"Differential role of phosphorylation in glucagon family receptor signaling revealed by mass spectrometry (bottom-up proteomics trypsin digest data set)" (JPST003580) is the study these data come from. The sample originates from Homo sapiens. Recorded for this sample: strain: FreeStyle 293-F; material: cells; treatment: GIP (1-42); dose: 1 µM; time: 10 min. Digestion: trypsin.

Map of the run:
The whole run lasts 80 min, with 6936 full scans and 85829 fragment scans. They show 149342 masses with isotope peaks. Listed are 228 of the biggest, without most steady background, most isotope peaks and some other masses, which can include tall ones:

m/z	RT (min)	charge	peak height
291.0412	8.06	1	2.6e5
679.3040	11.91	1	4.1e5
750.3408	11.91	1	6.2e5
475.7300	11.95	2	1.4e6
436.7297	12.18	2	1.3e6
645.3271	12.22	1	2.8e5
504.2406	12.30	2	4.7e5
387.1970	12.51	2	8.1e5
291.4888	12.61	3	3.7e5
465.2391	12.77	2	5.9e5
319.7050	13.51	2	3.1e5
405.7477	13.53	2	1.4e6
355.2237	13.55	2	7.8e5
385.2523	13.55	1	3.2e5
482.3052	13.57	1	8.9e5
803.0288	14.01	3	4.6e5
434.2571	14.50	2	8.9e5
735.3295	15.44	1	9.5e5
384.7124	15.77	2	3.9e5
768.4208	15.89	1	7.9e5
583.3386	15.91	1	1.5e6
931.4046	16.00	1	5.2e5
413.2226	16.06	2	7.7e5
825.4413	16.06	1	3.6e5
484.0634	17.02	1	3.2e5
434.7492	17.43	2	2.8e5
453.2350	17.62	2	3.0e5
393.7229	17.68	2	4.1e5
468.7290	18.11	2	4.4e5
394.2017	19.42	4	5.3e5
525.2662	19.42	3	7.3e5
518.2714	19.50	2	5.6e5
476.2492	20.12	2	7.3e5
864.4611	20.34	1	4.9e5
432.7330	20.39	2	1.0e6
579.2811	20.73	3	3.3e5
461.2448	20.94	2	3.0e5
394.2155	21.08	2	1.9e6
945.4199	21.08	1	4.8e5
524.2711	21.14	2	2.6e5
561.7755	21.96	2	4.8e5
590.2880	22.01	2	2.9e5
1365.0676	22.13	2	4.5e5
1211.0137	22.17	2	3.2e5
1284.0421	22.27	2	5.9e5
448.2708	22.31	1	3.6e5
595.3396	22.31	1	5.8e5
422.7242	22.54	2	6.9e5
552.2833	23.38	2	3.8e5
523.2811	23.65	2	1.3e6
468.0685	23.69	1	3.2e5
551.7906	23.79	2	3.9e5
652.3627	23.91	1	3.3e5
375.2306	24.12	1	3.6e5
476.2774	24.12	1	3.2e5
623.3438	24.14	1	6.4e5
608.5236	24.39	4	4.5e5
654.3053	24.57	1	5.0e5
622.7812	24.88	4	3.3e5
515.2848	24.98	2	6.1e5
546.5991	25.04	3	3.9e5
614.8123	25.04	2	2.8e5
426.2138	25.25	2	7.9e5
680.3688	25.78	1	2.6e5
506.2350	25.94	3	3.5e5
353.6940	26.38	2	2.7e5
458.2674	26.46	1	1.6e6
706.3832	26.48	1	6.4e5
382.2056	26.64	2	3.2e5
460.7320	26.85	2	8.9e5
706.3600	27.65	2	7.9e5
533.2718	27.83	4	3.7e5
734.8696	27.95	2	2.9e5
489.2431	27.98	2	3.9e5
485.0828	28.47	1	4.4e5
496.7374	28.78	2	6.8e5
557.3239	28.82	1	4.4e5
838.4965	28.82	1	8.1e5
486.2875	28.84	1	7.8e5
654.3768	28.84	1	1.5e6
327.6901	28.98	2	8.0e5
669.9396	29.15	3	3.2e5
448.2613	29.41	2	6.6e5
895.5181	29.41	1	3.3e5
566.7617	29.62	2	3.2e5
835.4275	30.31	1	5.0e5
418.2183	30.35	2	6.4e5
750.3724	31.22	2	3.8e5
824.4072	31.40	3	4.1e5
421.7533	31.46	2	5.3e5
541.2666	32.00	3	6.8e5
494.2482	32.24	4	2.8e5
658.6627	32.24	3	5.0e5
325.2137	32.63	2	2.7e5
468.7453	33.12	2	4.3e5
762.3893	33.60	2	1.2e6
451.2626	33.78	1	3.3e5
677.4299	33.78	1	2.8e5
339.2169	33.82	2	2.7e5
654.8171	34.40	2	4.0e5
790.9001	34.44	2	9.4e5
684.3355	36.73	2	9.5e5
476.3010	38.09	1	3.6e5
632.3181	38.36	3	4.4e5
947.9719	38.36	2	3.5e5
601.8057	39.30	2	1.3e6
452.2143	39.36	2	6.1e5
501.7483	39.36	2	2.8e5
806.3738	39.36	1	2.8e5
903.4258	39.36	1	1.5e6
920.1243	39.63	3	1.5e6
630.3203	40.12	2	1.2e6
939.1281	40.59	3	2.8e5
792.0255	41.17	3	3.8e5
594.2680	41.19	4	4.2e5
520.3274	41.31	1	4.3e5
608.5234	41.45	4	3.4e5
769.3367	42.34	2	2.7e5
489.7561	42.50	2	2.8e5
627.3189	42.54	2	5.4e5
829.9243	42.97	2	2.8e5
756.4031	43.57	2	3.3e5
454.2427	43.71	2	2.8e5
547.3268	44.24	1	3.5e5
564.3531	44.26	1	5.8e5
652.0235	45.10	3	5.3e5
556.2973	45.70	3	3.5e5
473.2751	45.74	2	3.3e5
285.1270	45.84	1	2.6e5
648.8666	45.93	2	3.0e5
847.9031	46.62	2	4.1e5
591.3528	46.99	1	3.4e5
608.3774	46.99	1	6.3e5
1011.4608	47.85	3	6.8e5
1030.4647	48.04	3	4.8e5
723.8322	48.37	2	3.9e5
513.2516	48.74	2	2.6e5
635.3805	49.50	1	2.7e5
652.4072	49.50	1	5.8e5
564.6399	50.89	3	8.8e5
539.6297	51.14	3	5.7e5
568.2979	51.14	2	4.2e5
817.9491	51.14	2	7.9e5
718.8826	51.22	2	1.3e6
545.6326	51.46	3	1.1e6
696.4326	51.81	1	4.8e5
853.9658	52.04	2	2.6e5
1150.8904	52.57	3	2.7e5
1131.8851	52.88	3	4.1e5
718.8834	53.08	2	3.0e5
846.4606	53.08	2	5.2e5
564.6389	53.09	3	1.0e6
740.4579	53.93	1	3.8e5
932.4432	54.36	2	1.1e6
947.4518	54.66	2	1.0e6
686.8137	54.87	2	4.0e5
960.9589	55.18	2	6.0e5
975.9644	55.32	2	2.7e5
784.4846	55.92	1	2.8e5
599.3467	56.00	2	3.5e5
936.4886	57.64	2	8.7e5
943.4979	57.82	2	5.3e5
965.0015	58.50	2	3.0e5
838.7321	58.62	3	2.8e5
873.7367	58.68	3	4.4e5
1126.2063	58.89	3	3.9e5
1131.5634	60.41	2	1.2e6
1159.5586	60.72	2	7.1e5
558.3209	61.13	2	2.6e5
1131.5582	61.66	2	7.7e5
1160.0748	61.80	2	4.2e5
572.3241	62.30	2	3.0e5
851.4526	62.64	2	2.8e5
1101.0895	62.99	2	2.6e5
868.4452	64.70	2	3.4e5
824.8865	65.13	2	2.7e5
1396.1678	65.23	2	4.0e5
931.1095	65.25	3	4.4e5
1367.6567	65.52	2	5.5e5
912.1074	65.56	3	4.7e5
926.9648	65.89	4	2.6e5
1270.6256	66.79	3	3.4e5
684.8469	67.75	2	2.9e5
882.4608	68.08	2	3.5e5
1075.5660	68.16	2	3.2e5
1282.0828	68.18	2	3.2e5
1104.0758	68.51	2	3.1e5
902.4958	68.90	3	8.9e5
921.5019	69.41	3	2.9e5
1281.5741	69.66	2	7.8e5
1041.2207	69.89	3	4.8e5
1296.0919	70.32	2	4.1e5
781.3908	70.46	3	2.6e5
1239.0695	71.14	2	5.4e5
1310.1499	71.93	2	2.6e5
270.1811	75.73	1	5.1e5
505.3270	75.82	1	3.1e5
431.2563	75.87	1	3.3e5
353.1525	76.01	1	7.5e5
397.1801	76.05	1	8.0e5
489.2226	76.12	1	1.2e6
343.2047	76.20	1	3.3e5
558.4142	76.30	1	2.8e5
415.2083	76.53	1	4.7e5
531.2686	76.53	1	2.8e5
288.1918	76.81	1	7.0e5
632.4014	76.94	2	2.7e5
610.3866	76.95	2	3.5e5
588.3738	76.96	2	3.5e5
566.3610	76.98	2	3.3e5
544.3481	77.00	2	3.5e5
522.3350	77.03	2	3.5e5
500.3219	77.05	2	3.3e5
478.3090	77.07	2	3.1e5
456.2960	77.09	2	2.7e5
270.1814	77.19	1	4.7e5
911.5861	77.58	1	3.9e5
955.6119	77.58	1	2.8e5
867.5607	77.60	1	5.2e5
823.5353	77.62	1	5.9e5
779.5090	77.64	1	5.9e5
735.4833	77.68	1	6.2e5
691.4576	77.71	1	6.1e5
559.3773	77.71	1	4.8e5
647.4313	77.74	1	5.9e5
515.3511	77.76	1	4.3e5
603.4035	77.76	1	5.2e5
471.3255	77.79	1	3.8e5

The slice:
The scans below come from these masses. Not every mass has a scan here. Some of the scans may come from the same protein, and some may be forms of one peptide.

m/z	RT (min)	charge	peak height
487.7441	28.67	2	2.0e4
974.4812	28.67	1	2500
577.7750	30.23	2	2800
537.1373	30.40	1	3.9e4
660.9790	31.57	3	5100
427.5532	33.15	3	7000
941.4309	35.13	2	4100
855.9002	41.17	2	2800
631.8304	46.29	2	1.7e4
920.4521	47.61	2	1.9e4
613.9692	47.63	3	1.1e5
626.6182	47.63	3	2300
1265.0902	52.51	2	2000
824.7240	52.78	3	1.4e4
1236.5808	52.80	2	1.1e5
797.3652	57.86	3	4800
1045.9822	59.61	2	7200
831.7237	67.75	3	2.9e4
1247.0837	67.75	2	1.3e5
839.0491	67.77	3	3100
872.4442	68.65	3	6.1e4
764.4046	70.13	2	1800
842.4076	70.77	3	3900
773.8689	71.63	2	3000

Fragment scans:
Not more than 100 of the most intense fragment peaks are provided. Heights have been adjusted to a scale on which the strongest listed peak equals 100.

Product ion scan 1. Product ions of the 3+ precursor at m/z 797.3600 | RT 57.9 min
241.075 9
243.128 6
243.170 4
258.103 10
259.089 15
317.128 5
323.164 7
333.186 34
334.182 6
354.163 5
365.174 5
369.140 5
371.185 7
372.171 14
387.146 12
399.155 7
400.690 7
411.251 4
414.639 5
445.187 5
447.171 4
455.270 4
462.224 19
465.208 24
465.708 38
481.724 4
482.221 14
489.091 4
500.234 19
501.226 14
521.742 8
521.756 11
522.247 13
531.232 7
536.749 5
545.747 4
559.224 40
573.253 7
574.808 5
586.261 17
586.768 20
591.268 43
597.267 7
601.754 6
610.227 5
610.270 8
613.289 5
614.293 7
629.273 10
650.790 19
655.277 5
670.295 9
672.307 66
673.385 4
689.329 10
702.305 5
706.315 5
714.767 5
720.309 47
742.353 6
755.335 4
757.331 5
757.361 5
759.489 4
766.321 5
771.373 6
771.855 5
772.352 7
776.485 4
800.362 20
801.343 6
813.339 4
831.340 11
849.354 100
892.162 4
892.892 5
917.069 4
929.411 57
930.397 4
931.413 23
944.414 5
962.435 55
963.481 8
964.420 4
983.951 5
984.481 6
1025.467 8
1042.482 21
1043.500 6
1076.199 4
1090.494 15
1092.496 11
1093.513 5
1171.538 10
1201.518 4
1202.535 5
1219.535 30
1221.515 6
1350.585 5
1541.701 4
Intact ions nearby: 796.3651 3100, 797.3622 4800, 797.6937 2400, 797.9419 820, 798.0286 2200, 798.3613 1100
Fragment assignments:
mz,ion
333.186,y3 +SAR
462.224,y4 +E
591.268,y5 +E
720.309,y6 +E
849.354,y7 +E
962.435,y8 +L
481.724,y8^2
1090.494,y9 +Q
545.747,y9^2
1219.535,y10 +E
610.270,y10^2
317.128,b2 +[Carbamidomethyl]-MQ
445.187,b3 +Q
559.224,b4 +N
672.307,b5 +I
800.362,b6 +Q
929.411,b7 +E
1042.482,b8 +L
1171.538,b9 +E
1541.701,b12 +EQL
573.253,y5-H2O
702.305,y6-H2O
831.340,y7-H2O
944.414,y8-H2O
536.749,y9-H2O^2
1201.518,y10-H2O
601.754,y10-NH3^2
1092.496,y18-H2O^2
655.277,b5-NH3
1025.467,b8-NH3
531.232,a4
259.089,internal EE
354.163,internal ELE-H2O
369.140,internal EEQ-H2O
372.171,internal ELE
387.146,internal EEQ
500.234,internal QELE
Sequence: [Carbamidomethyl]-MQQNIQELEEQLEEEESAR
Probability correct: 0.35
Could also be: M[Carbamidomethyl]QQNIQELEEQLEEEESAR [0.30]
Protein: Myosin-9 (MYH9, P35579), if the peptide is right

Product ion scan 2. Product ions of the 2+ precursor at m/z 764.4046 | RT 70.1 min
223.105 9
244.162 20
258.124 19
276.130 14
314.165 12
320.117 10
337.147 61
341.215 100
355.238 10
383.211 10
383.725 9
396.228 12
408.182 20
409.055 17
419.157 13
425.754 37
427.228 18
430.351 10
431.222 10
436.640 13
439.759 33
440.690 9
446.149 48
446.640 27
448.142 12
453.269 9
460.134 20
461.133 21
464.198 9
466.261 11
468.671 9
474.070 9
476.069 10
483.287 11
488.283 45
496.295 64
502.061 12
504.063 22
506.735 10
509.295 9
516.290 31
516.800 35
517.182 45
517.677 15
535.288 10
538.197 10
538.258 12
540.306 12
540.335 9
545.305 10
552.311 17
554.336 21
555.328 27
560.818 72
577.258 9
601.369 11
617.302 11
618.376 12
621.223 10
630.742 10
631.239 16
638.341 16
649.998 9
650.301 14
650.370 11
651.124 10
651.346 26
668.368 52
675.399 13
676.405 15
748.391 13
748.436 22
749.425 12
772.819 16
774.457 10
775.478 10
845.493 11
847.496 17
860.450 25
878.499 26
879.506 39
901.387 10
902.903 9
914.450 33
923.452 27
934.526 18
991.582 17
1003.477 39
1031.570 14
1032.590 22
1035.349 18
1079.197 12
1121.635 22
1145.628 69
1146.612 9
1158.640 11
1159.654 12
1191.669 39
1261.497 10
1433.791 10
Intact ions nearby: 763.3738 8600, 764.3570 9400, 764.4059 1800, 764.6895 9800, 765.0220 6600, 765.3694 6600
Fragment assignments:
mz,ion
337.147,y3 +FGN
408.182,y4 +A
650.301,y6 +LE
860.450,y8 +PI
355.238,b3 +QLL
483.287,b4 +Q
554.336,b5 +A
668.368,b6 +N
878.499,b8 +PI
991.582,b9 +L
1191.669,b11 +EA
320.117,y3-NH3
466.261,b4-NH3
650.370,b6-H2O
651.346,b6-NH3
748.391,b7-NH3
Sequence: QLLQANPILEAFGN
Probability correct: 0.95
Protein: Myosin-9 (MYH9, P35579) (or a close relative)

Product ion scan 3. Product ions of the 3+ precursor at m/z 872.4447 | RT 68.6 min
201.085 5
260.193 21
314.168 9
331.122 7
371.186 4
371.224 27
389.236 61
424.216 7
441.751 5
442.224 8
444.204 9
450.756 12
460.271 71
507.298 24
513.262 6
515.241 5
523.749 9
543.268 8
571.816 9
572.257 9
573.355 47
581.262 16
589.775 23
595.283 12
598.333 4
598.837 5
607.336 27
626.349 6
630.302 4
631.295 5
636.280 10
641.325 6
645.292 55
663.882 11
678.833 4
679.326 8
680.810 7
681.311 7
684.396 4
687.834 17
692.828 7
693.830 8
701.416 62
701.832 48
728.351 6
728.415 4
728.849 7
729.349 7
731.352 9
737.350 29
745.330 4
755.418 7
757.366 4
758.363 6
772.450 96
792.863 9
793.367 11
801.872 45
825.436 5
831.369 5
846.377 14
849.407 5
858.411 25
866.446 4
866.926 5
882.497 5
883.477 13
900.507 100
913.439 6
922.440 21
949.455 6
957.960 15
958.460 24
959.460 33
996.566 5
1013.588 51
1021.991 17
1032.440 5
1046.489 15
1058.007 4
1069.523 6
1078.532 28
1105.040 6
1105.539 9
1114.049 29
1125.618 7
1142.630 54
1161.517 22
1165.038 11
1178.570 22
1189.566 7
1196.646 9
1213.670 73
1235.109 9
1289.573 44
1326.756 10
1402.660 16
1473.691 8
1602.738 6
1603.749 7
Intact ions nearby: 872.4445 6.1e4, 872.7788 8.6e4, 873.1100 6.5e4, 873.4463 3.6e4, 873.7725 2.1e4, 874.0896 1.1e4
Fragment assignments:
mz,ion
260.193,y2 +LK
389.236,y3 +E
460.271,y4 +A
573.355,y5 +I
701.416,y6 +Q
772.450,y7 +A
900.507,y8 +Q
450.756,y8^2
1013.588,y9 +L
507.298,y9^2
1142.630,y10 +E
571.816,y10^2
1213.670,y11 +A
607.336,y11^2
1326.756,y12 +I
663.882,y12^2
371.224,b3 +KLE
543.268,b5 +GD
630.302,b6 +S
731.352,b7 +T
846.377,b8 +D
959.460,b9 +L
1046.489,b10 +S
523.749,b10^2
1161.517,b11 +D
581.262,b11^2
1289.573,b12 +Q
645.292,b12^2
1402.660,b13 +I
701.832,b13^2
1473.691,b14 +A
737.350,b14^2
1602.738,b15 +E
801.872,b15^2
858.411,b16^2 +L
922.440,b17^2 +Q
957.960,b18^2 +A
1021.991,b19^2 +Q
1078.532,b20^2 +I
1114.049,b21^2 +A
1178.570,b22^2 +E
1235.109,b23^2 +L
755.418,y7-NH3
882.497,y8-H2O
883.477,y8-NH3
441.751,y8-H2O^2
996.566,y9-NH3
1196.646,y11-NH3
598.333,y11-H2O^2
515.241,b10-NH3^2
572.257,b11-H2O^2
636.280,b12-H2O^2
692.828,b13-H2O^2
728.351,b14-H2O^2
792.863,b15-H2O^2
793.367,b15-NH3^2
849.407,b16-H2O^2
913.439,b17-H2O^2
949.455,b18-NH3^2
1069.523,b20-H2O^2
1105.040,b21-H2O^2
1105.539,b21-NH3^2
866.446,precursor-H2O^3
201.085,internal AE
314.168,internal IAE
331.122,internal SDQ
371.186,internal ELQ
442.224,internal QIAE
444.204,internal LSDQ
598.837,y11-H2O^2 iso1
728.849,b14-H2O^2 iso1
729.349,b14-H2O^2 iso2
958.460,b18^2 iso1
1603.749,b15 iso1
Sequence: KLEGDSTDLSDQIAELQAQIAELK
Probability correct: 0.99
Protein: Myosin-9 (MYH9, P35579)

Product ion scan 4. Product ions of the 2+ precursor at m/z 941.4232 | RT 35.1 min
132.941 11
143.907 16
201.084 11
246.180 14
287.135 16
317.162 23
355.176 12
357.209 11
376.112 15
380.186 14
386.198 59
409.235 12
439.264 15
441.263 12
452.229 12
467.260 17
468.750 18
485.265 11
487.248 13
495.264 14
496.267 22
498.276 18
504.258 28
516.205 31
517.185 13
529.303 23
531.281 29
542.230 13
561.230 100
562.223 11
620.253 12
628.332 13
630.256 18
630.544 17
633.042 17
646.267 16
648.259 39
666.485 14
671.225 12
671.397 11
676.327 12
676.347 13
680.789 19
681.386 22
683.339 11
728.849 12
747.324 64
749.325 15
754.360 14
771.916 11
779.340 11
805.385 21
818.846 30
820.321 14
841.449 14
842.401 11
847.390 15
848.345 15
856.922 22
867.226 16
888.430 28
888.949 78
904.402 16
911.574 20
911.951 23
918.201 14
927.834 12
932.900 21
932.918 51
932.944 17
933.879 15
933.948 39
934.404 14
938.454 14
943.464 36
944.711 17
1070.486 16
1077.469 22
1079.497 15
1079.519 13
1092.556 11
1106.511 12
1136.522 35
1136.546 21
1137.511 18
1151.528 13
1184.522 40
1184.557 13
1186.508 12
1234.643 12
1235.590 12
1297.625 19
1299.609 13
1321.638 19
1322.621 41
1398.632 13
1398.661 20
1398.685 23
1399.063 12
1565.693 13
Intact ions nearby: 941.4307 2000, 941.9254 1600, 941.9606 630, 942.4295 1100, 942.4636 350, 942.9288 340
Fragment assignments:
mz,ion
246.180,y2 +VK
504.258,y4 +EE
676.347,y6 +TA
805.385,y7 +E
1321.638,y12
1565.693,y14 +ED
317.162,b2 +[Carbamidomethyl]-KM
561.230,b4 +ED
648.259,b5 +S
747.324,b6 +V
1077.469,b9 +GC[Carbamidomethyl]L
818.846,b14^2
357.209,y3-H2O
487.248,y4-NH3
630.256,b5-H2O
680.789,b12-H2O^2
932.918,precursor-NH3^2
376.112,internal MED
Sequence: [Carbamidomethyl]-KMEDSVGC[Carbamidomethyl]LETAEEVK
Probability correct: 0.50
Could also be: KM[Carbamidomethyl]EDSVGC[Carbamidomethyl]LETAEEVK [0.15]
Protein: Myosin-9 (MYH9, P35579), if the peptide is right

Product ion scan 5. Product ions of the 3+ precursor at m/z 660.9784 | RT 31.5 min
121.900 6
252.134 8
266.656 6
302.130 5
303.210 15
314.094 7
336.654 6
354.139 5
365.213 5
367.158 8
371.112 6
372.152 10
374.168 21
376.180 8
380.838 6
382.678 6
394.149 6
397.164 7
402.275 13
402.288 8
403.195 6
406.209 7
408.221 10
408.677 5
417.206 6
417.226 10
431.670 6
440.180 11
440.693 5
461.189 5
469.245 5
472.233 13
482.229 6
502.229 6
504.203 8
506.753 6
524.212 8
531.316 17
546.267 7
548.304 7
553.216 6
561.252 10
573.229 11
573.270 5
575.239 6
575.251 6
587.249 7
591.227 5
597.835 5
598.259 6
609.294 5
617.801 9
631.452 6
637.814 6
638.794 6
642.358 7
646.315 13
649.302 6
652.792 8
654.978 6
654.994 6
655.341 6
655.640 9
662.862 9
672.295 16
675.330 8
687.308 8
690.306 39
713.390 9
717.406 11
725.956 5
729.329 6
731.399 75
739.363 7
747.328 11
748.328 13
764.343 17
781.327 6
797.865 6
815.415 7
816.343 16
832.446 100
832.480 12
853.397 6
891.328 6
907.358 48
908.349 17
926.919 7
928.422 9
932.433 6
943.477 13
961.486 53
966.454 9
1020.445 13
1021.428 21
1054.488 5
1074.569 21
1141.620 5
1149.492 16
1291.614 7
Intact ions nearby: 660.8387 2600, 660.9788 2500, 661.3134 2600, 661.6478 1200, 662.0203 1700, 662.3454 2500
Fragment assignments:
mz,ion
303.210,y2 +KR
402.275,y3 +V
531.316,y4 +E
731.399,y6 +AE
832.446,y7 +T
961.486,y8 +E
1074.569,y9 +L
617.801,y10^2 +C[Carbamidomethyl]
1291.614,y11 +G
646.315,y11^2
739.363,y13^2 +SV
926.919,y16^2 +MED
504.203,b4
690.306,b6 +SV
747.328,b7 +G
374.168,b7^2
907.358,b8 +C[Carbamidomethyl]
1020.445,b9 +L
1149.492,b10 +E
575.251,b10^2
642.358,y5-H2O
713.390,y6-H2O
815.415,y7-NH3
943.477,y8-H2O
609.294,y10-NH3^2
372.152,b3-NH3
573.229,b5-H2O
672.295,b6-H2O
336.654,b6-H2O^2
729.329,b7-H2O
781.327,b14-H2O^2
654.978,precursor-H2O^3
302.130,internal DSV
Sequence: KMEDSVGC[Carbamidomethyl]LETAEEVKR
Probability correct: 0.99
Protein: Myosin-9 (MYH9, P35579)

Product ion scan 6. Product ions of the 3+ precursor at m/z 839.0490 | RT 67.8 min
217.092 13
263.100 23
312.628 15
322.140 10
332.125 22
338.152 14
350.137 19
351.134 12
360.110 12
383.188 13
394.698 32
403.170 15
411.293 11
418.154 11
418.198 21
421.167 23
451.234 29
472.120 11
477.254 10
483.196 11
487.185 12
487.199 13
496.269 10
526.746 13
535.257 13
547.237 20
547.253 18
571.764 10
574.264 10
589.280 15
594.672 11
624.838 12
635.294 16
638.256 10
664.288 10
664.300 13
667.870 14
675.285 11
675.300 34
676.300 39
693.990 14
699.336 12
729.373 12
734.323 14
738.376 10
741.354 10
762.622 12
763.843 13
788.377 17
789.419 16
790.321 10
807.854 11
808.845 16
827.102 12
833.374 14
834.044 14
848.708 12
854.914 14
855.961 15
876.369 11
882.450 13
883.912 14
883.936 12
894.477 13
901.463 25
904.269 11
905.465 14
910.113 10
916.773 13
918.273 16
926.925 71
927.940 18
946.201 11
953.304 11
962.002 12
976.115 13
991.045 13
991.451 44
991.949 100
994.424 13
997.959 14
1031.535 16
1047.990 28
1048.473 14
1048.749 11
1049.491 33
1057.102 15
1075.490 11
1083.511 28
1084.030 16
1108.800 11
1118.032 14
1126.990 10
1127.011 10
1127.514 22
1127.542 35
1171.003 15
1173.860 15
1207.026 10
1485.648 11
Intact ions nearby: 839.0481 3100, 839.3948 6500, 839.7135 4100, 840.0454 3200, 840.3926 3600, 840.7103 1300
Fragment assignments:
mz,ion
418.198,y3 +ENR
547.253,y4 +E
675.300,y5 +Q
338.152,y5^2
788.377,y6 +L
394.698,y6^2
901.463,y7 +L
451.234,y7^2
526.746,y8^2 +E[Cation:Na]
926.925,y15^2
991.451,y16^2 +E
1047.990,y17^2 +L
1083.511,y18^2 +A
1127.011,y19^2 +S
263.100,b2 +DF
350.137,b3 +S
421.167,b4 +A
1118.032,y19-H2O^2
332.125,b3-H2O
322.140,a3
833.374,precursor-NH3^3
991.949,y16^2 iso1
1127.514,y19^2 iso1
Sequence: DFSALESQLQDTQELLQEENR plus a sodium ion in place of a proton (+21.982 Da), site not determined
Probability correct: 0.90
Protein: Myosin-9 (MYH9, P35579)

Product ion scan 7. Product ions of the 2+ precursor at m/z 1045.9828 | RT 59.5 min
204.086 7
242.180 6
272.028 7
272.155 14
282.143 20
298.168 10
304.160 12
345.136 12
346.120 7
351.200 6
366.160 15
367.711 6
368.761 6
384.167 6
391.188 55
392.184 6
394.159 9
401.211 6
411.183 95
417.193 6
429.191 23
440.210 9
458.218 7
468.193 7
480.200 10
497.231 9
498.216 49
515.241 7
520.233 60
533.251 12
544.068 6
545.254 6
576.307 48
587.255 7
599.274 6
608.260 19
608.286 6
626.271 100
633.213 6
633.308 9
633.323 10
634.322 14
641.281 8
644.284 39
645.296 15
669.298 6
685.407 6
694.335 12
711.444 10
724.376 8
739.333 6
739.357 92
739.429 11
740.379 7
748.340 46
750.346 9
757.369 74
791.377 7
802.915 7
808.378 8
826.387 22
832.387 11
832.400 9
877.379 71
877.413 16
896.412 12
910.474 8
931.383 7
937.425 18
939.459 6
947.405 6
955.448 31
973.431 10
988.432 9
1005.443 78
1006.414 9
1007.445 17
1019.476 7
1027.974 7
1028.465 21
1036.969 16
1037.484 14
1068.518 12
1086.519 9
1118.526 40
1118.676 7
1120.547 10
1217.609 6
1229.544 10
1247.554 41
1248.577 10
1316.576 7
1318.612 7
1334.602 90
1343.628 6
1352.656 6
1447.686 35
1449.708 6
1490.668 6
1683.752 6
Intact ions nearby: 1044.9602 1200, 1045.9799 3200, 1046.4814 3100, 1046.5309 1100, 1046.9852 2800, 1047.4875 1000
Fragment assignments:
mz,ion
304.160,y2 +ER
391.188,y3 +S
520.233,y4 +E
633.323,y5 +L
748.340,y6 +D
877.379,y7 +E
1005.443,y8 +Q
1118.526,y9 +L
1247.554,y10 +E
1334.602,y11 +S
1447.686,y12 +I
896.412,y15^2 +ESQ
429.191,b3 +[Carbamidomethyl]-ELE
644.284,b5 +SQ
757.369,b6 +I
973.431,b8 +SE
1086.519,b9 +L
1343.628,b11 +QE
988.432,y8-NH3
1229.544,y10-H2O
1316.576,y11-H2O
282.143,b2-H2O
411.183,b3-H2O
498.216,b4-H2O
626.271,b5-H2O
739.357,b6-H2O
826.387,b7-H2O
955.448,b8-H2O
1068.518,b9-H2O
1683.752,b14-NH3
272.155,a2
1036.969,precursor-H2O^2
1037.484,precursor-NH3^2
345.136,internal ESQ
346.120,internal ESE
Sequence: [Carbamidomethyl]-ELESQISELQEDLESER
Probability correct: 0.35
Could also be: E[Carbamidomethyl]LESQISELQEDLESER [0.25]
Protein: Myosin-9 (MYH9, P35579), if the peptide is right

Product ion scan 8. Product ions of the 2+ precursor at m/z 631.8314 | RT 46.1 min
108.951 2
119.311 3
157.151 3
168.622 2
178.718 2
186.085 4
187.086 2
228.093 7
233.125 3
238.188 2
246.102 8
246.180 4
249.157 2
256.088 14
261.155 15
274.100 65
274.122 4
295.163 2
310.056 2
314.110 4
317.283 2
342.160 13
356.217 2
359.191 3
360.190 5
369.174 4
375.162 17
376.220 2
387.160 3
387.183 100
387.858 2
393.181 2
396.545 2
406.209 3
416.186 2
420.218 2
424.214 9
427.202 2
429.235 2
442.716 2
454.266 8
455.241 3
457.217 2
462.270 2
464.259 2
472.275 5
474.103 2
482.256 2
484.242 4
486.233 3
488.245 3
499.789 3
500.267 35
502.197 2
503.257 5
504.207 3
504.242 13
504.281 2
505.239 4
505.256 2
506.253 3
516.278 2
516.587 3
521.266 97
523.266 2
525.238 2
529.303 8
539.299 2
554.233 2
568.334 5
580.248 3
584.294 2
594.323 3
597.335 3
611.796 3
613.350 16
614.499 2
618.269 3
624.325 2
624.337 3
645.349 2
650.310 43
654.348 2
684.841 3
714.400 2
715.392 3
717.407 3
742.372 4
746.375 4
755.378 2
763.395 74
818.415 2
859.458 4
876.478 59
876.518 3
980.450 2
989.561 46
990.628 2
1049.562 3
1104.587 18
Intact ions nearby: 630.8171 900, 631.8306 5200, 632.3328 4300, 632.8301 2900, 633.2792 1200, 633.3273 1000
Fragment assignments:
mz,ion
261.155,y2 +NK
424.214,y3 +Y
521.266,y4 +P
650.310,y5 +E
763.395,y6 +L
876.478,y7 +L
989.561,y8 +L
1104.587,y9 +D
274.100,b2 +[Carbamidomethyl]-TD
387.183,b3 +L
500.267,b4 +L
613.350,b5 +L
503.257,y4-H2O
504.242,y4-NH3
746.375,y6-NH3
859.458,y7-NH3
256.088,b2-H2O
369.174,b3-H2O
482.256,b4-H2O
246.102,a2
359.191,a3
472.275,a4
356.217,internal LLE
375.162,internal PYN
504.207,internal EPYN
Sequence: [Carbamidomethyl]-TDLLLEPYNK
Probability correct: 0.90
Protein: Myosin-9 (MYH9, P35579)

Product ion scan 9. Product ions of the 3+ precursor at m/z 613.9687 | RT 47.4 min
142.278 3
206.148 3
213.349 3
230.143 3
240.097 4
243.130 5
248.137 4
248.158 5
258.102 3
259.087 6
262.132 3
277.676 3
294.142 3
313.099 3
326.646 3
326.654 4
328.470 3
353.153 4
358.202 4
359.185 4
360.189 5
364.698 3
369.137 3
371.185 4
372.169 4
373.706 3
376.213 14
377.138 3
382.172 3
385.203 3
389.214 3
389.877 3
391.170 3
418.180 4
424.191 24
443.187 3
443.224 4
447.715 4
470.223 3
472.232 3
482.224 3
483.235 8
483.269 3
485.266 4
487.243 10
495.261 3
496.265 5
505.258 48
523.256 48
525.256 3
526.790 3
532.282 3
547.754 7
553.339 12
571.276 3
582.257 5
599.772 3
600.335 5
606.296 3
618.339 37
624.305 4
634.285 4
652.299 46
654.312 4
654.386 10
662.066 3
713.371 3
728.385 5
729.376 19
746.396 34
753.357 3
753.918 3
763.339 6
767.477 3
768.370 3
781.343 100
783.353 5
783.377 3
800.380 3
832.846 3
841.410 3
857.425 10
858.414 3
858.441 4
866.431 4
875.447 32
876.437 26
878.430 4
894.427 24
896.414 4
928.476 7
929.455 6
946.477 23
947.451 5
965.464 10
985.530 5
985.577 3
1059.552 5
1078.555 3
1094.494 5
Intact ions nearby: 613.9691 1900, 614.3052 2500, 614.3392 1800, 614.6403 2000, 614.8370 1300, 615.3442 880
Fragment assignments:
mz,ion
248.158,y2 +TK
376.213,y3 +Q
505.258,y4 +E
618.339,y5 +L
746.396,y6 +Q
373.706,y6^2
875.447,y7 +E
946.477,y8 +A
1059.552,y9 +L
353.153,b3 +HSQ
424.191,b4 +A
523.256,b5 +V
262.132,b5^2
652.299,b6 +E
326.654,b6^2
781.343,b7 +E
391.170,b7^2
894.427,b8 +L
447.715,b8^2
965.464,b9 +A
483.235,b9^2
1094.494,b10 +E
547.754,b10^2
358.202,y3-H2O
359.185,y3-NH3
487.243,y4-H2O
600.335,y5-H2O
728.385,y6-H2O
729.376,y6-NH3
364.698,y6-H2O^2
857.425,y7-H2O
858.414,y7-NH3
928.476,y8-H2O
929.455,y8-NH3
634.285,b6-H2O
763.339,b7-H2O
382.172,b7-H2O^2
947.451,b9-H2O
495.261,a5
624.305,a6
866.431,a8
243.130,internal EL
472.232,internal LEQT
Sequence: HSQAVEELAEQLEQTK
Probability correct: 0.99
Protein: Myosin-9 (MYH9, P35579)

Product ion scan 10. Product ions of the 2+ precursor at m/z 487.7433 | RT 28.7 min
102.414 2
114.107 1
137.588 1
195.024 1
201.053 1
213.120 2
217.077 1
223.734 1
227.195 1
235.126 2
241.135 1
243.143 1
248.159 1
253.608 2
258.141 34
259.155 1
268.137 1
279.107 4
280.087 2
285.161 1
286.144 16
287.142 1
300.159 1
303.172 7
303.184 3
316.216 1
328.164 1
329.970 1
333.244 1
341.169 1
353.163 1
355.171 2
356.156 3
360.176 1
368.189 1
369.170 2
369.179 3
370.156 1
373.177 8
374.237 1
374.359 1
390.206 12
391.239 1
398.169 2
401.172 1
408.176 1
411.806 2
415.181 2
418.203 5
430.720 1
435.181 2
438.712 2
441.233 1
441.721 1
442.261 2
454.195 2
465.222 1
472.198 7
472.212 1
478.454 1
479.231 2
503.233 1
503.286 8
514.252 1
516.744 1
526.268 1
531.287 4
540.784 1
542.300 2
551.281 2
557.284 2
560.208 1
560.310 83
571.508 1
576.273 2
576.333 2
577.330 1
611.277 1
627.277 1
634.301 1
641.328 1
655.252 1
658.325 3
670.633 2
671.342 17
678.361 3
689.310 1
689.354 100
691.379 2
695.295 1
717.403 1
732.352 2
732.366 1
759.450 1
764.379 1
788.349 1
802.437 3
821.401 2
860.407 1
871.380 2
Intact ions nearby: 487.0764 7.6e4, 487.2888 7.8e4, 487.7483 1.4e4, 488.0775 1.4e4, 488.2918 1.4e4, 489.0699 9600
Fragment assignments:
mz,ion
303.172,y2 +QR
390.206,y3 +S
503.286,y4 +L
560.310,y5 +G
689.354,y6 +E
802.437,y7 +L
286.144,b2 +[Carbamidomethyl]-DL
415.181,b3 +E
472.198,b4 +G
373.177,y3-NH3
243.143,y4-H2O^2
542.300,y5-H2O
671.342,y6-H2O
454.195,b4-H2O
258.141,a2
479.231,precursor-NH3^2
Sequence: [Carbamidomethyl]-DLEGLSQR
Probability correct: 0.90
Protein: Myosin-9 (MYH9, P35579)

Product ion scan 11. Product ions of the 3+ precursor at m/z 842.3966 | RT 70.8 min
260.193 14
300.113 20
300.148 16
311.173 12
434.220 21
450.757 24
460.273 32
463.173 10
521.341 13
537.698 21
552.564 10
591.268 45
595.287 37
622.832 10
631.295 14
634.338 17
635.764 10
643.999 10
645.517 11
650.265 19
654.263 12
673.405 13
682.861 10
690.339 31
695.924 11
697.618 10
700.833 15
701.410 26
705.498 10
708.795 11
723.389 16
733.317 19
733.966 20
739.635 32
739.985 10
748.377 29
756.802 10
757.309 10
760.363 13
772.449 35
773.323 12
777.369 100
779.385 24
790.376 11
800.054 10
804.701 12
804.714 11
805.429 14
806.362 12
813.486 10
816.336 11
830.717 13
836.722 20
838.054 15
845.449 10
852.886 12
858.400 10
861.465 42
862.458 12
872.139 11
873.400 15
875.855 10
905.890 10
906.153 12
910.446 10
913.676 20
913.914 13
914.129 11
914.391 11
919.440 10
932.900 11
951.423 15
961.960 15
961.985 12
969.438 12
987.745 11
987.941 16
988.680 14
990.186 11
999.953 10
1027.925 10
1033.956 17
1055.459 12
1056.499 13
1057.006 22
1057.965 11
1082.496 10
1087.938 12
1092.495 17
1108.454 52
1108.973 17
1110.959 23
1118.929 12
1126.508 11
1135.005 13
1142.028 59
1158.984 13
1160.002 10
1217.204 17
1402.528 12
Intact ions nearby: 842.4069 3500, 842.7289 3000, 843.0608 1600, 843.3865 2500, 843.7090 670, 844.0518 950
Fragment assignments:
mz,ion
260.193,y2 +LK
460.273,y4 +AE
701.410,y6 +QI
772.449,y7 +A
450.757,y8^2 +Q
682.861,y12^2
961.960,y17^2
1142.028,y21^2
804.701,y22^3 +E
300.148,b3 +LEG
836.722,precursor-NH3^3
Sequence: LEGDSTDLSDQIAELQAQIAELK with a calcium ion in place of two protons (+37.947 Da) (unlocalised)
Probability correct: 0.40
Protein: Myosin-9 (MYH9, P35579), if the peptide is right

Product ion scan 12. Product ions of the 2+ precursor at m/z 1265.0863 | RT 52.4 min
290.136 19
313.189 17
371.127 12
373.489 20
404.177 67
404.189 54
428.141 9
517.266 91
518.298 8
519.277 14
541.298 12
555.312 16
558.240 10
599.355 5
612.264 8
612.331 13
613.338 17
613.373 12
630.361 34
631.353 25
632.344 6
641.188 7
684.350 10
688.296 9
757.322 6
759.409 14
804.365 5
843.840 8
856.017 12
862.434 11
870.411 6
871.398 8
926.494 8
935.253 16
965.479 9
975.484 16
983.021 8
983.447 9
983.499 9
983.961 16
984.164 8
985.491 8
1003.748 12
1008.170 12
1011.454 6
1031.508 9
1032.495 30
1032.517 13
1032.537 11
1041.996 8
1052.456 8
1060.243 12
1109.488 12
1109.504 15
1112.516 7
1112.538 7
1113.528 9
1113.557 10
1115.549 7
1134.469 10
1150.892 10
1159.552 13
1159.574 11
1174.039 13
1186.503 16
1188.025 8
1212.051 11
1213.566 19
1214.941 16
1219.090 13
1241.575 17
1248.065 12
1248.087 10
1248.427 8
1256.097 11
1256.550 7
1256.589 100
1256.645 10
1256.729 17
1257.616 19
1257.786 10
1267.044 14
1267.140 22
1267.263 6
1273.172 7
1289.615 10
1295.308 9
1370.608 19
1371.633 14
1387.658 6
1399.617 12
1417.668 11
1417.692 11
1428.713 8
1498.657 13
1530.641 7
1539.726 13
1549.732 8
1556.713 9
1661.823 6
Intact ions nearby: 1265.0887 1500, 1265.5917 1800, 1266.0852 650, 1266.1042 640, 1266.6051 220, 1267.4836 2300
Fragment assignments:
mz,ion
404.189,y3 +NDR
517.266,y4 +I
630.361,y5 +L
759.409,y6 +E
1031.508,y9 +GNT
1159.574,y10 +Q
1417.668,y12 +EE
1052.456,y17^2
313.189,b3 +IAQ
555.312,b5 +LE
684.350,b6 +E
870.411,b7 +E[Carbamidomethyl]
983.499,b8 +L
1112.538,b9 +E
1241.575,b10 +E
1370.608,b11 +E
613.338,y5-NH3
1399.617,y12-H2O
965.479,b8-H2O
1256.097,precursor-H2O^2
1256.589,precursor-NH3^2
558.240,internal LEEE[Carbamidomethyl]
Sequence: IAQLEEE[Carbamidomethyl]LEEEQGNTELINDR
Probability correct: 0.60
Could also be: IAQLEE[Carbamidomethyl]ELEEEQGNTELINDR [0.05]
Protein: Myosin-9 (MYH9, P35579), if the peptide is right

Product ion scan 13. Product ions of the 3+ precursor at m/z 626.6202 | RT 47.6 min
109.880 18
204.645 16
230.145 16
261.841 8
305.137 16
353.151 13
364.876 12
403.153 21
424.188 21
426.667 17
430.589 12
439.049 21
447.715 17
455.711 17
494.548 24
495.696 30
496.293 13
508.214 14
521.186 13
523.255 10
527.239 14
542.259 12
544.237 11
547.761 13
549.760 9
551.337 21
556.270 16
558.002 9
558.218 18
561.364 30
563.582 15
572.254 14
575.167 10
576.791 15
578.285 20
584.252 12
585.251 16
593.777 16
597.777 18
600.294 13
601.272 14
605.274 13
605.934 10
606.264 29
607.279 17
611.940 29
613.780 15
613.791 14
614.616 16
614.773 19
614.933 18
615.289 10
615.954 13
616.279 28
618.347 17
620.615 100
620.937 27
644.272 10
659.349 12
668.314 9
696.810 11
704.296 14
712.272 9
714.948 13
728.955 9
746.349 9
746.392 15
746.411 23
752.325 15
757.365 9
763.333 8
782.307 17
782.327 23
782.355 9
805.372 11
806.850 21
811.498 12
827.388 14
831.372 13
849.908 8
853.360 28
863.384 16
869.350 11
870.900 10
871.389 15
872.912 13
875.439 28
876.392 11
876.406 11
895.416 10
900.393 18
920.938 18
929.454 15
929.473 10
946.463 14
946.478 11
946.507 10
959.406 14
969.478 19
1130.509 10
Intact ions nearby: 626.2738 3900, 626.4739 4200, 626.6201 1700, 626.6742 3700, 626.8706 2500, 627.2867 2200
Relative to scan 9, the neutral mass is about 37.95 Da heavier. Shared peaks include that scan's b3, b4, b5, b8^2, y5 and y6.
Fragment assignments:
mz,ion
618.347,y5
746.411,y6 +Q
613.791,y10^2
827.388,y14^2
870.900,y15^2 +S
353.151,b3 +HSQ
424.188,b4 +A
523.255,b5 +V
447.715,b8^2 +EEL
230.145,y2-H2O
605.274,y10-NH3^2
763.333,b7-H2O
876.406,b8-H2O
558.218,b10-NH3^2
806.850,b14-H2O^2
620.615,precursor-H2O^3
620.937,precursor-NH3^3
Sequence: HSQAVEELAEQLEQTK with a potassium ion in place of a proton (+37.956 Da) (unlocalised)
Probability correct: 0.90
Protein: Myosin-9 (MYH9, P35579)

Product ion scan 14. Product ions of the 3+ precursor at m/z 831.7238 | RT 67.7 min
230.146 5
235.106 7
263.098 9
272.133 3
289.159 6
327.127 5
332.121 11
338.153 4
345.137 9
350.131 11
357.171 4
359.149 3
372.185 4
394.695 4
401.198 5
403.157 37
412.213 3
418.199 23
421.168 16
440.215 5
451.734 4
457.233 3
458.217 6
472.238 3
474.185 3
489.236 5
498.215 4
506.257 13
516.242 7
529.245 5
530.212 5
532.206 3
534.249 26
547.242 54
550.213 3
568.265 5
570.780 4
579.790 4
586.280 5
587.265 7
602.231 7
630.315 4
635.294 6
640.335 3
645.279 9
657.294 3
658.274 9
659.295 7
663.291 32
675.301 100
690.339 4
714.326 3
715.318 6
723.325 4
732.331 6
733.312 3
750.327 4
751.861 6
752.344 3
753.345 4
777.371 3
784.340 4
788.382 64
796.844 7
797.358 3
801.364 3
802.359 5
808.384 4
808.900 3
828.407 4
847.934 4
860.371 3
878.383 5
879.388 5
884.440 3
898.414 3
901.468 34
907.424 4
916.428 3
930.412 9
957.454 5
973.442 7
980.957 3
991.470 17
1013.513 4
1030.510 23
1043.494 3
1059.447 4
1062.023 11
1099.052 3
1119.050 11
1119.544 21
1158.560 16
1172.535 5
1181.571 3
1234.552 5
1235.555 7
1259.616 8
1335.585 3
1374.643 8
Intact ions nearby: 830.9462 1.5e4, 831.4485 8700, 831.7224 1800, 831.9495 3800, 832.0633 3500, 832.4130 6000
Compared with scan 6, the neutral mass is about 21.98 Da lighter. Recurring here: scan 6's b4, y3, y4, y5, y5^2, y6, y6^2 and y7.
Fragment assignments:
mz,ion
289.159,y2 +NR
418.199,y3 +E
547.242,y4 +E
675.301,y5 +Q
338.153,y5^2
788.382,y6 +L
394.695,y6^2
901.468,y7 +L
1030.510,y8 +E
1158.560,y9 +Q
579.790,y9^2
1259.616,y10 +T
630.315,y10^2
1374.643,y11 +D
751.861,y12^2 +Q
808.384,y13^2 +L
263.098,b2 +DF
350.131,b3 +S
421.168,b4 +A
534.249,b5 +L
663.291,b6 +E
750.327,b7 +S
878.383,b8 +Q
991.470,b9 +L
1119.544,b10 +Q
1234.552,b11 +D
1335.585,b12 +T
272.133,y2-NH3
530.212,y4-NH3
657.294,y5-H2O
658.274,y5-NH3
884.440,y7-NH3
570.780,y9-H2O^2
907.424,y15-NH3^2
332.121,b3-H2O
403.157,b4-H2O
516.242,b5-H2O
645.279,b6-H2O
860.371,b8-H2O
973.442,b9-H2O
235.106,a2
506.257,a5
635.294,a6
327.127,internal ESQ-H2O
345.137,internal ESQ
357.171,internal LQD
401.198,internal SALE
472.238,internal TQEL
879.388,b8 iso1
1235.555,b11 iso1
Sequence: DFSALESQLQDTQELLQEENR
Probability correct: 0.99
Protein: Myosin-9 (MYH9, P35579)

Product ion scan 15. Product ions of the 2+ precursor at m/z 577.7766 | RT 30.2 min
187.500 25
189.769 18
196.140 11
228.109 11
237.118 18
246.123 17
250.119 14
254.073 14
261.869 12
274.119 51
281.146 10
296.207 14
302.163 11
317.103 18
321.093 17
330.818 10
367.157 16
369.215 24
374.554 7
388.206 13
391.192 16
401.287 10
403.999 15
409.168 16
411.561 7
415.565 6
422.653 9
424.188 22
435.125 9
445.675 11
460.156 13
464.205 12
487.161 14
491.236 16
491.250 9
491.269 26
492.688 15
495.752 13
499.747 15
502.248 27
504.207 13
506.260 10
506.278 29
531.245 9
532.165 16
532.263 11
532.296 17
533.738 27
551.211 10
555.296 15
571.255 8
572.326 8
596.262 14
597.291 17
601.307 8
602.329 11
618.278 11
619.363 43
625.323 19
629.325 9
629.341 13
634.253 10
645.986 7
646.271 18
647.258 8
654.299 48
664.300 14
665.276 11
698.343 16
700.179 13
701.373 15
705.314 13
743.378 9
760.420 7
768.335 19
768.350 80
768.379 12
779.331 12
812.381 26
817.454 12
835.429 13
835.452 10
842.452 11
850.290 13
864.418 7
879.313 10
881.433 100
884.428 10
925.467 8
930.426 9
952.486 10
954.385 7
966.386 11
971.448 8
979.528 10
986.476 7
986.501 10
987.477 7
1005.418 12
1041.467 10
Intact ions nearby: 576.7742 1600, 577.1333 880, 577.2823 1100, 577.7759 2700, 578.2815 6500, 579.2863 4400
Fragment assignments:
mz,ion
491.250,y4
246.123,y4^2
654.299,y5 +Y
768.350,y6 +N
881.433,y7 +I
1041.467,y8 +C[Carbamidomethyl]
274.119,b2 +LC[Carbamidomethyl]
664.300,b5 +INY
237.118,y4-H2O^2
864.418,y7-NH3
391.192,internal INY
Sequence: LC[Carbamidomethyl]INYTNEK
Probability correct: 0.98
Protein: Myosin-9 (MYH9, P35579) (or a close relative)

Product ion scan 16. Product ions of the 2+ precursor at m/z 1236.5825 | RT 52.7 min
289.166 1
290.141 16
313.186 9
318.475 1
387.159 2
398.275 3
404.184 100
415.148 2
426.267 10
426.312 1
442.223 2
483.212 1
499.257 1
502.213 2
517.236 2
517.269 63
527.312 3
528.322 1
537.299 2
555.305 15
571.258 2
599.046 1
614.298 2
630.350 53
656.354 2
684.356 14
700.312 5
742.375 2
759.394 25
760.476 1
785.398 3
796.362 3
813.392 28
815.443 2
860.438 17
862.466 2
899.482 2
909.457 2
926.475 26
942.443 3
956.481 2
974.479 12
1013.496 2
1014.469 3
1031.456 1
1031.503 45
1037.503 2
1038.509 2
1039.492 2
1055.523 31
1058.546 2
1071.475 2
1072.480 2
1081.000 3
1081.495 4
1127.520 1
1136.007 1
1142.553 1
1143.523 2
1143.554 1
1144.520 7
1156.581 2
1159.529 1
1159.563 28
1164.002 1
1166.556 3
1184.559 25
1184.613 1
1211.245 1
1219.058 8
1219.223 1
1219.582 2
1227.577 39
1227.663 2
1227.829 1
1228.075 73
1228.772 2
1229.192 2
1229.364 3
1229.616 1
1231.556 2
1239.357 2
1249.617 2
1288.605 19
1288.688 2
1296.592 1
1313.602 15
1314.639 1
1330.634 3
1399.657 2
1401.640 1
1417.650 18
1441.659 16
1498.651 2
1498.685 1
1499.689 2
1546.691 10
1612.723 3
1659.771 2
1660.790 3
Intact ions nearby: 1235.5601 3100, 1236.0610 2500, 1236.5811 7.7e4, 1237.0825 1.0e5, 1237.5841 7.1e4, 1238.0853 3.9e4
Fragment assignments:
mz,ion
290.141,y2 +DR
404.184,y3 +N
517.269,y4 +I
630.350,y5 +L
759.394,y6 +E
860.438,y7 +T
974.479,y8 +N
1031.503,y9 +G
1159.563,y10 +Q
1288.605,y11 +E
1417.650,y12 +E
1546.691,y13 +E
1659.771,y14 +L
1144.520,y19^2
313.186,b3 +IAQ
426.267,b4 +L
555.305,b5 +E
684.356,b6 +E
813.392,b7 +E
926.475,b8 +L
1055.523,b9 +E
1184.559,b10 +E
1313.602,b11 +E
1441.659,b12 +Q
1498.685,b13 +G
1612.723,b14 +N
387.159,y3-NH3
499.257,y4-H2O
742.375,y6-NH3
956.481,y8-H2O
1013.496,y9-H2O
1014.469,y9-NH3
700.312,y12-H2O^2
1071.475,y18-H2O^2
1136.007,y19-NH3^2
537.299,b5-H2O
796.362,b7-NH3
909.457,b8-NH3
1037.503,b9-H2O
1166.556,b10-H2O
398.275,a4
527.312,a5
656.354,a6
785.398,a7
1227.577,precursor-H2O^2
1228.075,precursor-NH3^2
442.223,internal AQLE
1038.509,b9-H2O iso1
1499.689,b13 iso1
Sequence: IAQLEEELEEEQGNTELINDR
Probability correct: 0.99
Protein: Myosin-9 (MYH9, P35579)

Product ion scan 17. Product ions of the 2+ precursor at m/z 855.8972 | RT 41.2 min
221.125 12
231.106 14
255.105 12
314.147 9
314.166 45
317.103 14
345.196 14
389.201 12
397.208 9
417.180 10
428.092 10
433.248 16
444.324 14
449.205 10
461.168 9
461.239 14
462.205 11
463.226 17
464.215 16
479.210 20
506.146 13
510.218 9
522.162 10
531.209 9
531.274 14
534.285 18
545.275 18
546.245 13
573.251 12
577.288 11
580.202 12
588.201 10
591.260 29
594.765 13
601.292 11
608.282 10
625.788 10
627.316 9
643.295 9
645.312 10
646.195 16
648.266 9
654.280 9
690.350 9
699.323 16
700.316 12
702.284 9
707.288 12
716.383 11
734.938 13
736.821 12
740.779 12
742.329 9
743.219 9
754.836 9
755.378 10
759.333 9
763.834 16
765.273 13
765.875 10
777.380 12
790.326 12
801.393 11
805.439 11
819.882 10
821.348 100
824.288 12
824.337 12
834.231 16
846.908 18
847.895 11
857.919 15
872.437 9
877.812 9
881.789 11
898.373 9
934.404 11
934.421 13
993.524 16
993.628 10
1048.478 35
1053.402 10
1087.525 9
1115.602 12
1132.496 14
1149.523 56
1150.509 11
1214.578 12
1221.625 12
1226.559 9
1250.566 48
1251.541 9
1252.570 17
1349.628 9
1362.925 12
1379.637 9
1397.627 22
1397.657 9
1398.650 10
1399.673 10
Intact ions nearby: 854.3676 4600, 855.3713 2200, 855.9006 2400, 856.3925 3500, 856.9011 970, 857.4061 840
Fragment assignments:
mz,ion
591.260,y4
821.348,y6 +TE
934.421,y7 +L
1048.478,y8 +N
1149.523,y9 +T
1250.566,y10 +T
625.788,y10^2
1397.657,y11 +F
699.323,y11^2
763.834,y12^2 +E
314.166,b3 +IAE
461.239,b4 +F
777.380,b7 +TTN
573.251,y4-H2O
702.284,y5-H2O
1132.496,y9-NH3
1379.637,y11-H2O
754.836,y12-H2O^2
645.312,b6-H2O
872.437,b8-H2O
846.908,precursor-H2O^2
449.205,internal AEFT
464.215,internal FTTN
479.210,internal EFTT
1398.650,y11 iso1
Sequence: IAEFTTNLTEEEE[Carbamidomethyl]K
Probability correct: 0.25
Could also be: IAEFTTNLTEE[Carbamidomethyl]EEK [0.25]; IAEFTTNLTEEE[Carbamidomethyl]EK [0.25]
Protein: Myosin-9 (MYH9, P35579), if the peptide is right

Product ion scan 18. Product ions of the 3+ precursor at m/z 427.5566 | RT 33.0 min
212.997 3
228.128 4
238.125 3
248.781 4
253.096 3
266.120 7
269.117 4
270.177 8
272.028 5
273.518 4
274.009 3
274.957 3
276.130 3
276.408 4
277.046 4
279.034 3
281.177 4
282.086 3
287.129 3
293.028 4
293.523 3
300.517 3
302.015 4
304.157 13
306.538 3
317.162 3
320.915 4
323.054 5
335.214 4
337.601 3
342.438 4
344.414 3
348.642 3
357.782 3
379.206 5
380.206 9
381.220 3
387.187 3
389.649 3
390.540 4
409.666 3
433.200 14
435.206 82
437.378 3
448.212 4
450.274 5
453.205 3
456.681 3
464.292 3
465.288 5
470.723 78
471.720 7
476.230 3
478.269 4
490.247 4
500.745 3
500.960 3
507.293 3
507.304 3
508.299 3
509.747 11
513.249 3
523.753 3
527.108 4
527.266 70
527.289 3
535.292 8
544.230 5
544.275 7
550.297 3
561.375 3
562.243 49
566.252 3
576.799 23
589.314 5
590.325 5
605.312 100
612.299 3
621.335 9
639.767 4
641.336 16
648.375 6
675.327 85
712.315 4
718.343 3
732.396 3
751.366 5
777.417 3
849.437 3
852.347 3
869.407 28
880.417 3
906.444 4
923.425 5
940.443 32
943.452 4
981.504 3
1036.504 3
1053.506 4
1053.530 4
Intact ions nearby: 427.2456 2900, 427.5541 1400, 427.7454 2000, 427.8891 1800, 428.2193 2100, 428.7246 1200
Fragment assignments:
mz,ion
304.157,y2 +ER
433.200,y3 +E
562.243,y4 +E
675.327,y5 +L
869.407,y6 +H[Carbamidomethyl]
435.206,y6^2
940.443,y7 +A
470.723,y7^2
1053.530,y8 +L
527.266,y8^2
576.799,y9^2 +V
605.312,y10^2 +G
287.129,y2-NH3
544.230,y4-H2O
923.425,y7-NH3
1036.504,y8-NH3
270.177,internal GVL
379.206,internal LAH[Carbamidomethyl]
566.252,internal H[Carbamidomethyl]LEE
Sequence: AGVLAH[Carbamidomethyl]LEEER
Probability correct: 0.90
Protein: Myosin-9 (MYH9, P35579) (or a close relative)

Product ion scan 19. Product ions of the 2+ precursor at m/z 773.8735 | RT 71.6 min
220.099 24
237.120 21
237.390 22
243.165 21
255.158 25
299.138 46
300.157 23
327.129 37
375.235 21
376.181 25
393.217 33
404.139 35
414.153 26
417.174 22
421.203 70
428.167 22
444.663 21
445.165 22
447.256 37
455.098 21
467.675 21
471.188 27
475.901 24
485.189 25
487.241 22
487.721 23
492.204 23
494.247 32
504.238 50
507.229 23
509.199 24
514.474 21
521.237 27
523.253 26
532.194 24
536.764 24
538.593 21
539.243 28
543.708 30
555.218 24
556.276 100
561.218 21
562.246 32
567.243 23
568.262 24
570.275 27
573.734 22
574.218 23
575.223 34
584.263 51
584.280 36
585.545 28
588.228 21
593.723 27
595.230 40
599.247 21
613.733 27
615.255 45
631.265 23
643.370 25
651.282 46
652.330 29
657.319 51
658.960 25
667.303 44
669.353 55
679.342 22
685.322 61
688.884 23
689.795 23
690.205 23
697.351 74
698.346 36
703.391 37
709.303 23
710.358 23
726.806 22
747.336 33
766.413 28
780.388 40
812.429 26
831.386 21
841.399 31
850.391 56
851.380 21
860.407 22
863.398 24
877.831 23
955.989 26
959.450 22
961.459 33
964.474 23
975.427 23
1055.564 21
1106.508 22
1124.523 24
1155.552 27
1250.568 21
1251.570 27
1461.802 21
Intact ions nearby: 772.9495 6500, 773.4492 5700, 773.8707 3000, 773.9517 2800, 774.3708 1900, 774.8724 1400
Fragment assignments:
mz,ion
850.391,y7
327.129,b2 +YY
471.188,b4 +SG
584.280,b5 +L
697.351,b6 +I
860.407,b7 +Y
961.459,b8 +T
1124.523,b9 +Y
568.262,y5-H2O
679.342,b6-H2O
1106.508,b9-H2O
1250.568,b11-H2O
299.138,a2
556.276,a5
669.353,a6
1251.570,b11-H2O iso1
Sequence: YYSGLIYTYSGLF
Probability correct: 0.90
Protein: Myosin-9 (MYH9, P35579) (or a close relative)

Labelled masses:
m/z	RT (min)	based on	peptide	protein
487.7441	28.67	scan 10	[Carbamidomethyl]-DLEGLSQR	MYH9
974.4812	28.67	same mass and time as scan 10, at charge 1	[Carbamidomethyl]-DLEGLSQR	MYH9
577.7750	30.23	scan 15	LC[Carbamidomethyl]INYTNEK	MYH9 (or a close relative)
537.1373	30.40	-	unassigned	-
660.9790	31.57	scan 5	KMEDSVGC[Carbamidomethyl]LETAEEVKR	MYH9
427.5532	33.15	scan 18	AGVLAH[Carbamidomethyl]LEEER	MYH9 (or a close relative)
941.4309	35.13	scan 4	[Carbamidomethyl]-KMEDSVGC[Carbamidomethyl]LETAEEVK (uncertain)	MYH9, if the peptide is right
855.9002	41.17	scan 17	IAEFTTNLTEEEE[Carbamidomethyl]K (only a guess)	MYH9, if the peptide is right
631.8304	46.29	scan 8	[Carbamidomethyl]-TDLLLEPYNK	MYH9
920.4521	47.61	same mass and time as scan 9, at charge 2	HSQAVEELAEQLEQTK	MYH9
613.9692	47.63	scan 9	HSQAVEELAEQLEQTK	MYH9
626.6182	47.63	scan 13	HSQAVEELAEQLEQTK with a potassium ion in place of a proton (+37.956 Da); the site is not settled	MYH9
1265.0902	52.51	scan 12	IAQLEEE[Carbamidomethyl]LEEEQGNTELINDR (uncertain)	MYH9, if the peptide is right
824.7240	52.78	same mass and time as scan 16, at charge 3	IAQLEEELEEEQGNTELINDR	MYH9
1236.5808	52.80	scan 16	IAQLEEELEEEQGNTELINDR	MYH9
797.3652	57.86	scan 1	[Carbamidomethyl]-MQQNIQELEEQLEEEESAR (only a guess)	MYH9, if the peptide is right
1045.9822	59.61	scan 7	[Carbamidomethyl]-ELESQISELQEDLESER (only a guess)	MYH9, if the peptide is right
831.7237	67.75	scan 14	DFSALESQLQDTQELLQEENR	MYH9
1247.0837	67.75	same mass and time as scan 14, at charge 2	DFSALESQLQDTQELLQEENR	MYH9
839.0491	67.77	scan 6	DFSALESQLQDTQELLQEENR, carrying a sodium ion in place of a proton (+21.982 Da) at an undetermined site	MYH9
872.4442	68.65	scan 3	KLEGDSTDLSDQIAELQAQIAELK	MYH9
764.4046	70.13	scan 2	QLLQANPILEAFGN	MYH9 (or a close relative)
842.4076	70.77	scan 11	LEGDSTDLSDQIAELQAQIAELK + a calcium ion in place of two protons (+37.947 Da) (site open) (only a guess)	MYH9, if the peptide is right
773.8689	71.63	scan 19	YYSGLIYTYSGLF	MYH9 (or a close relative)

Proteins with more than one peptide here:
- Scans 2, 3, 5, 6, 8, 9, 10, 13, 14, 15, 16, 18 and 19: 11 peptides of Myosin-9 (MYH9, P35579). These scans cover residues 105-117, 210-223, 290-299, 467-475, 765-775, 1052-1075, 1194-1209, 1302-1322, 1372-1388, 1393-1400 and 1731-1751 of its 1960 residues. 4 of the peptides could also come from a close relative. Scans 1, 4, 7, 11, 12 and 17 may belong here too.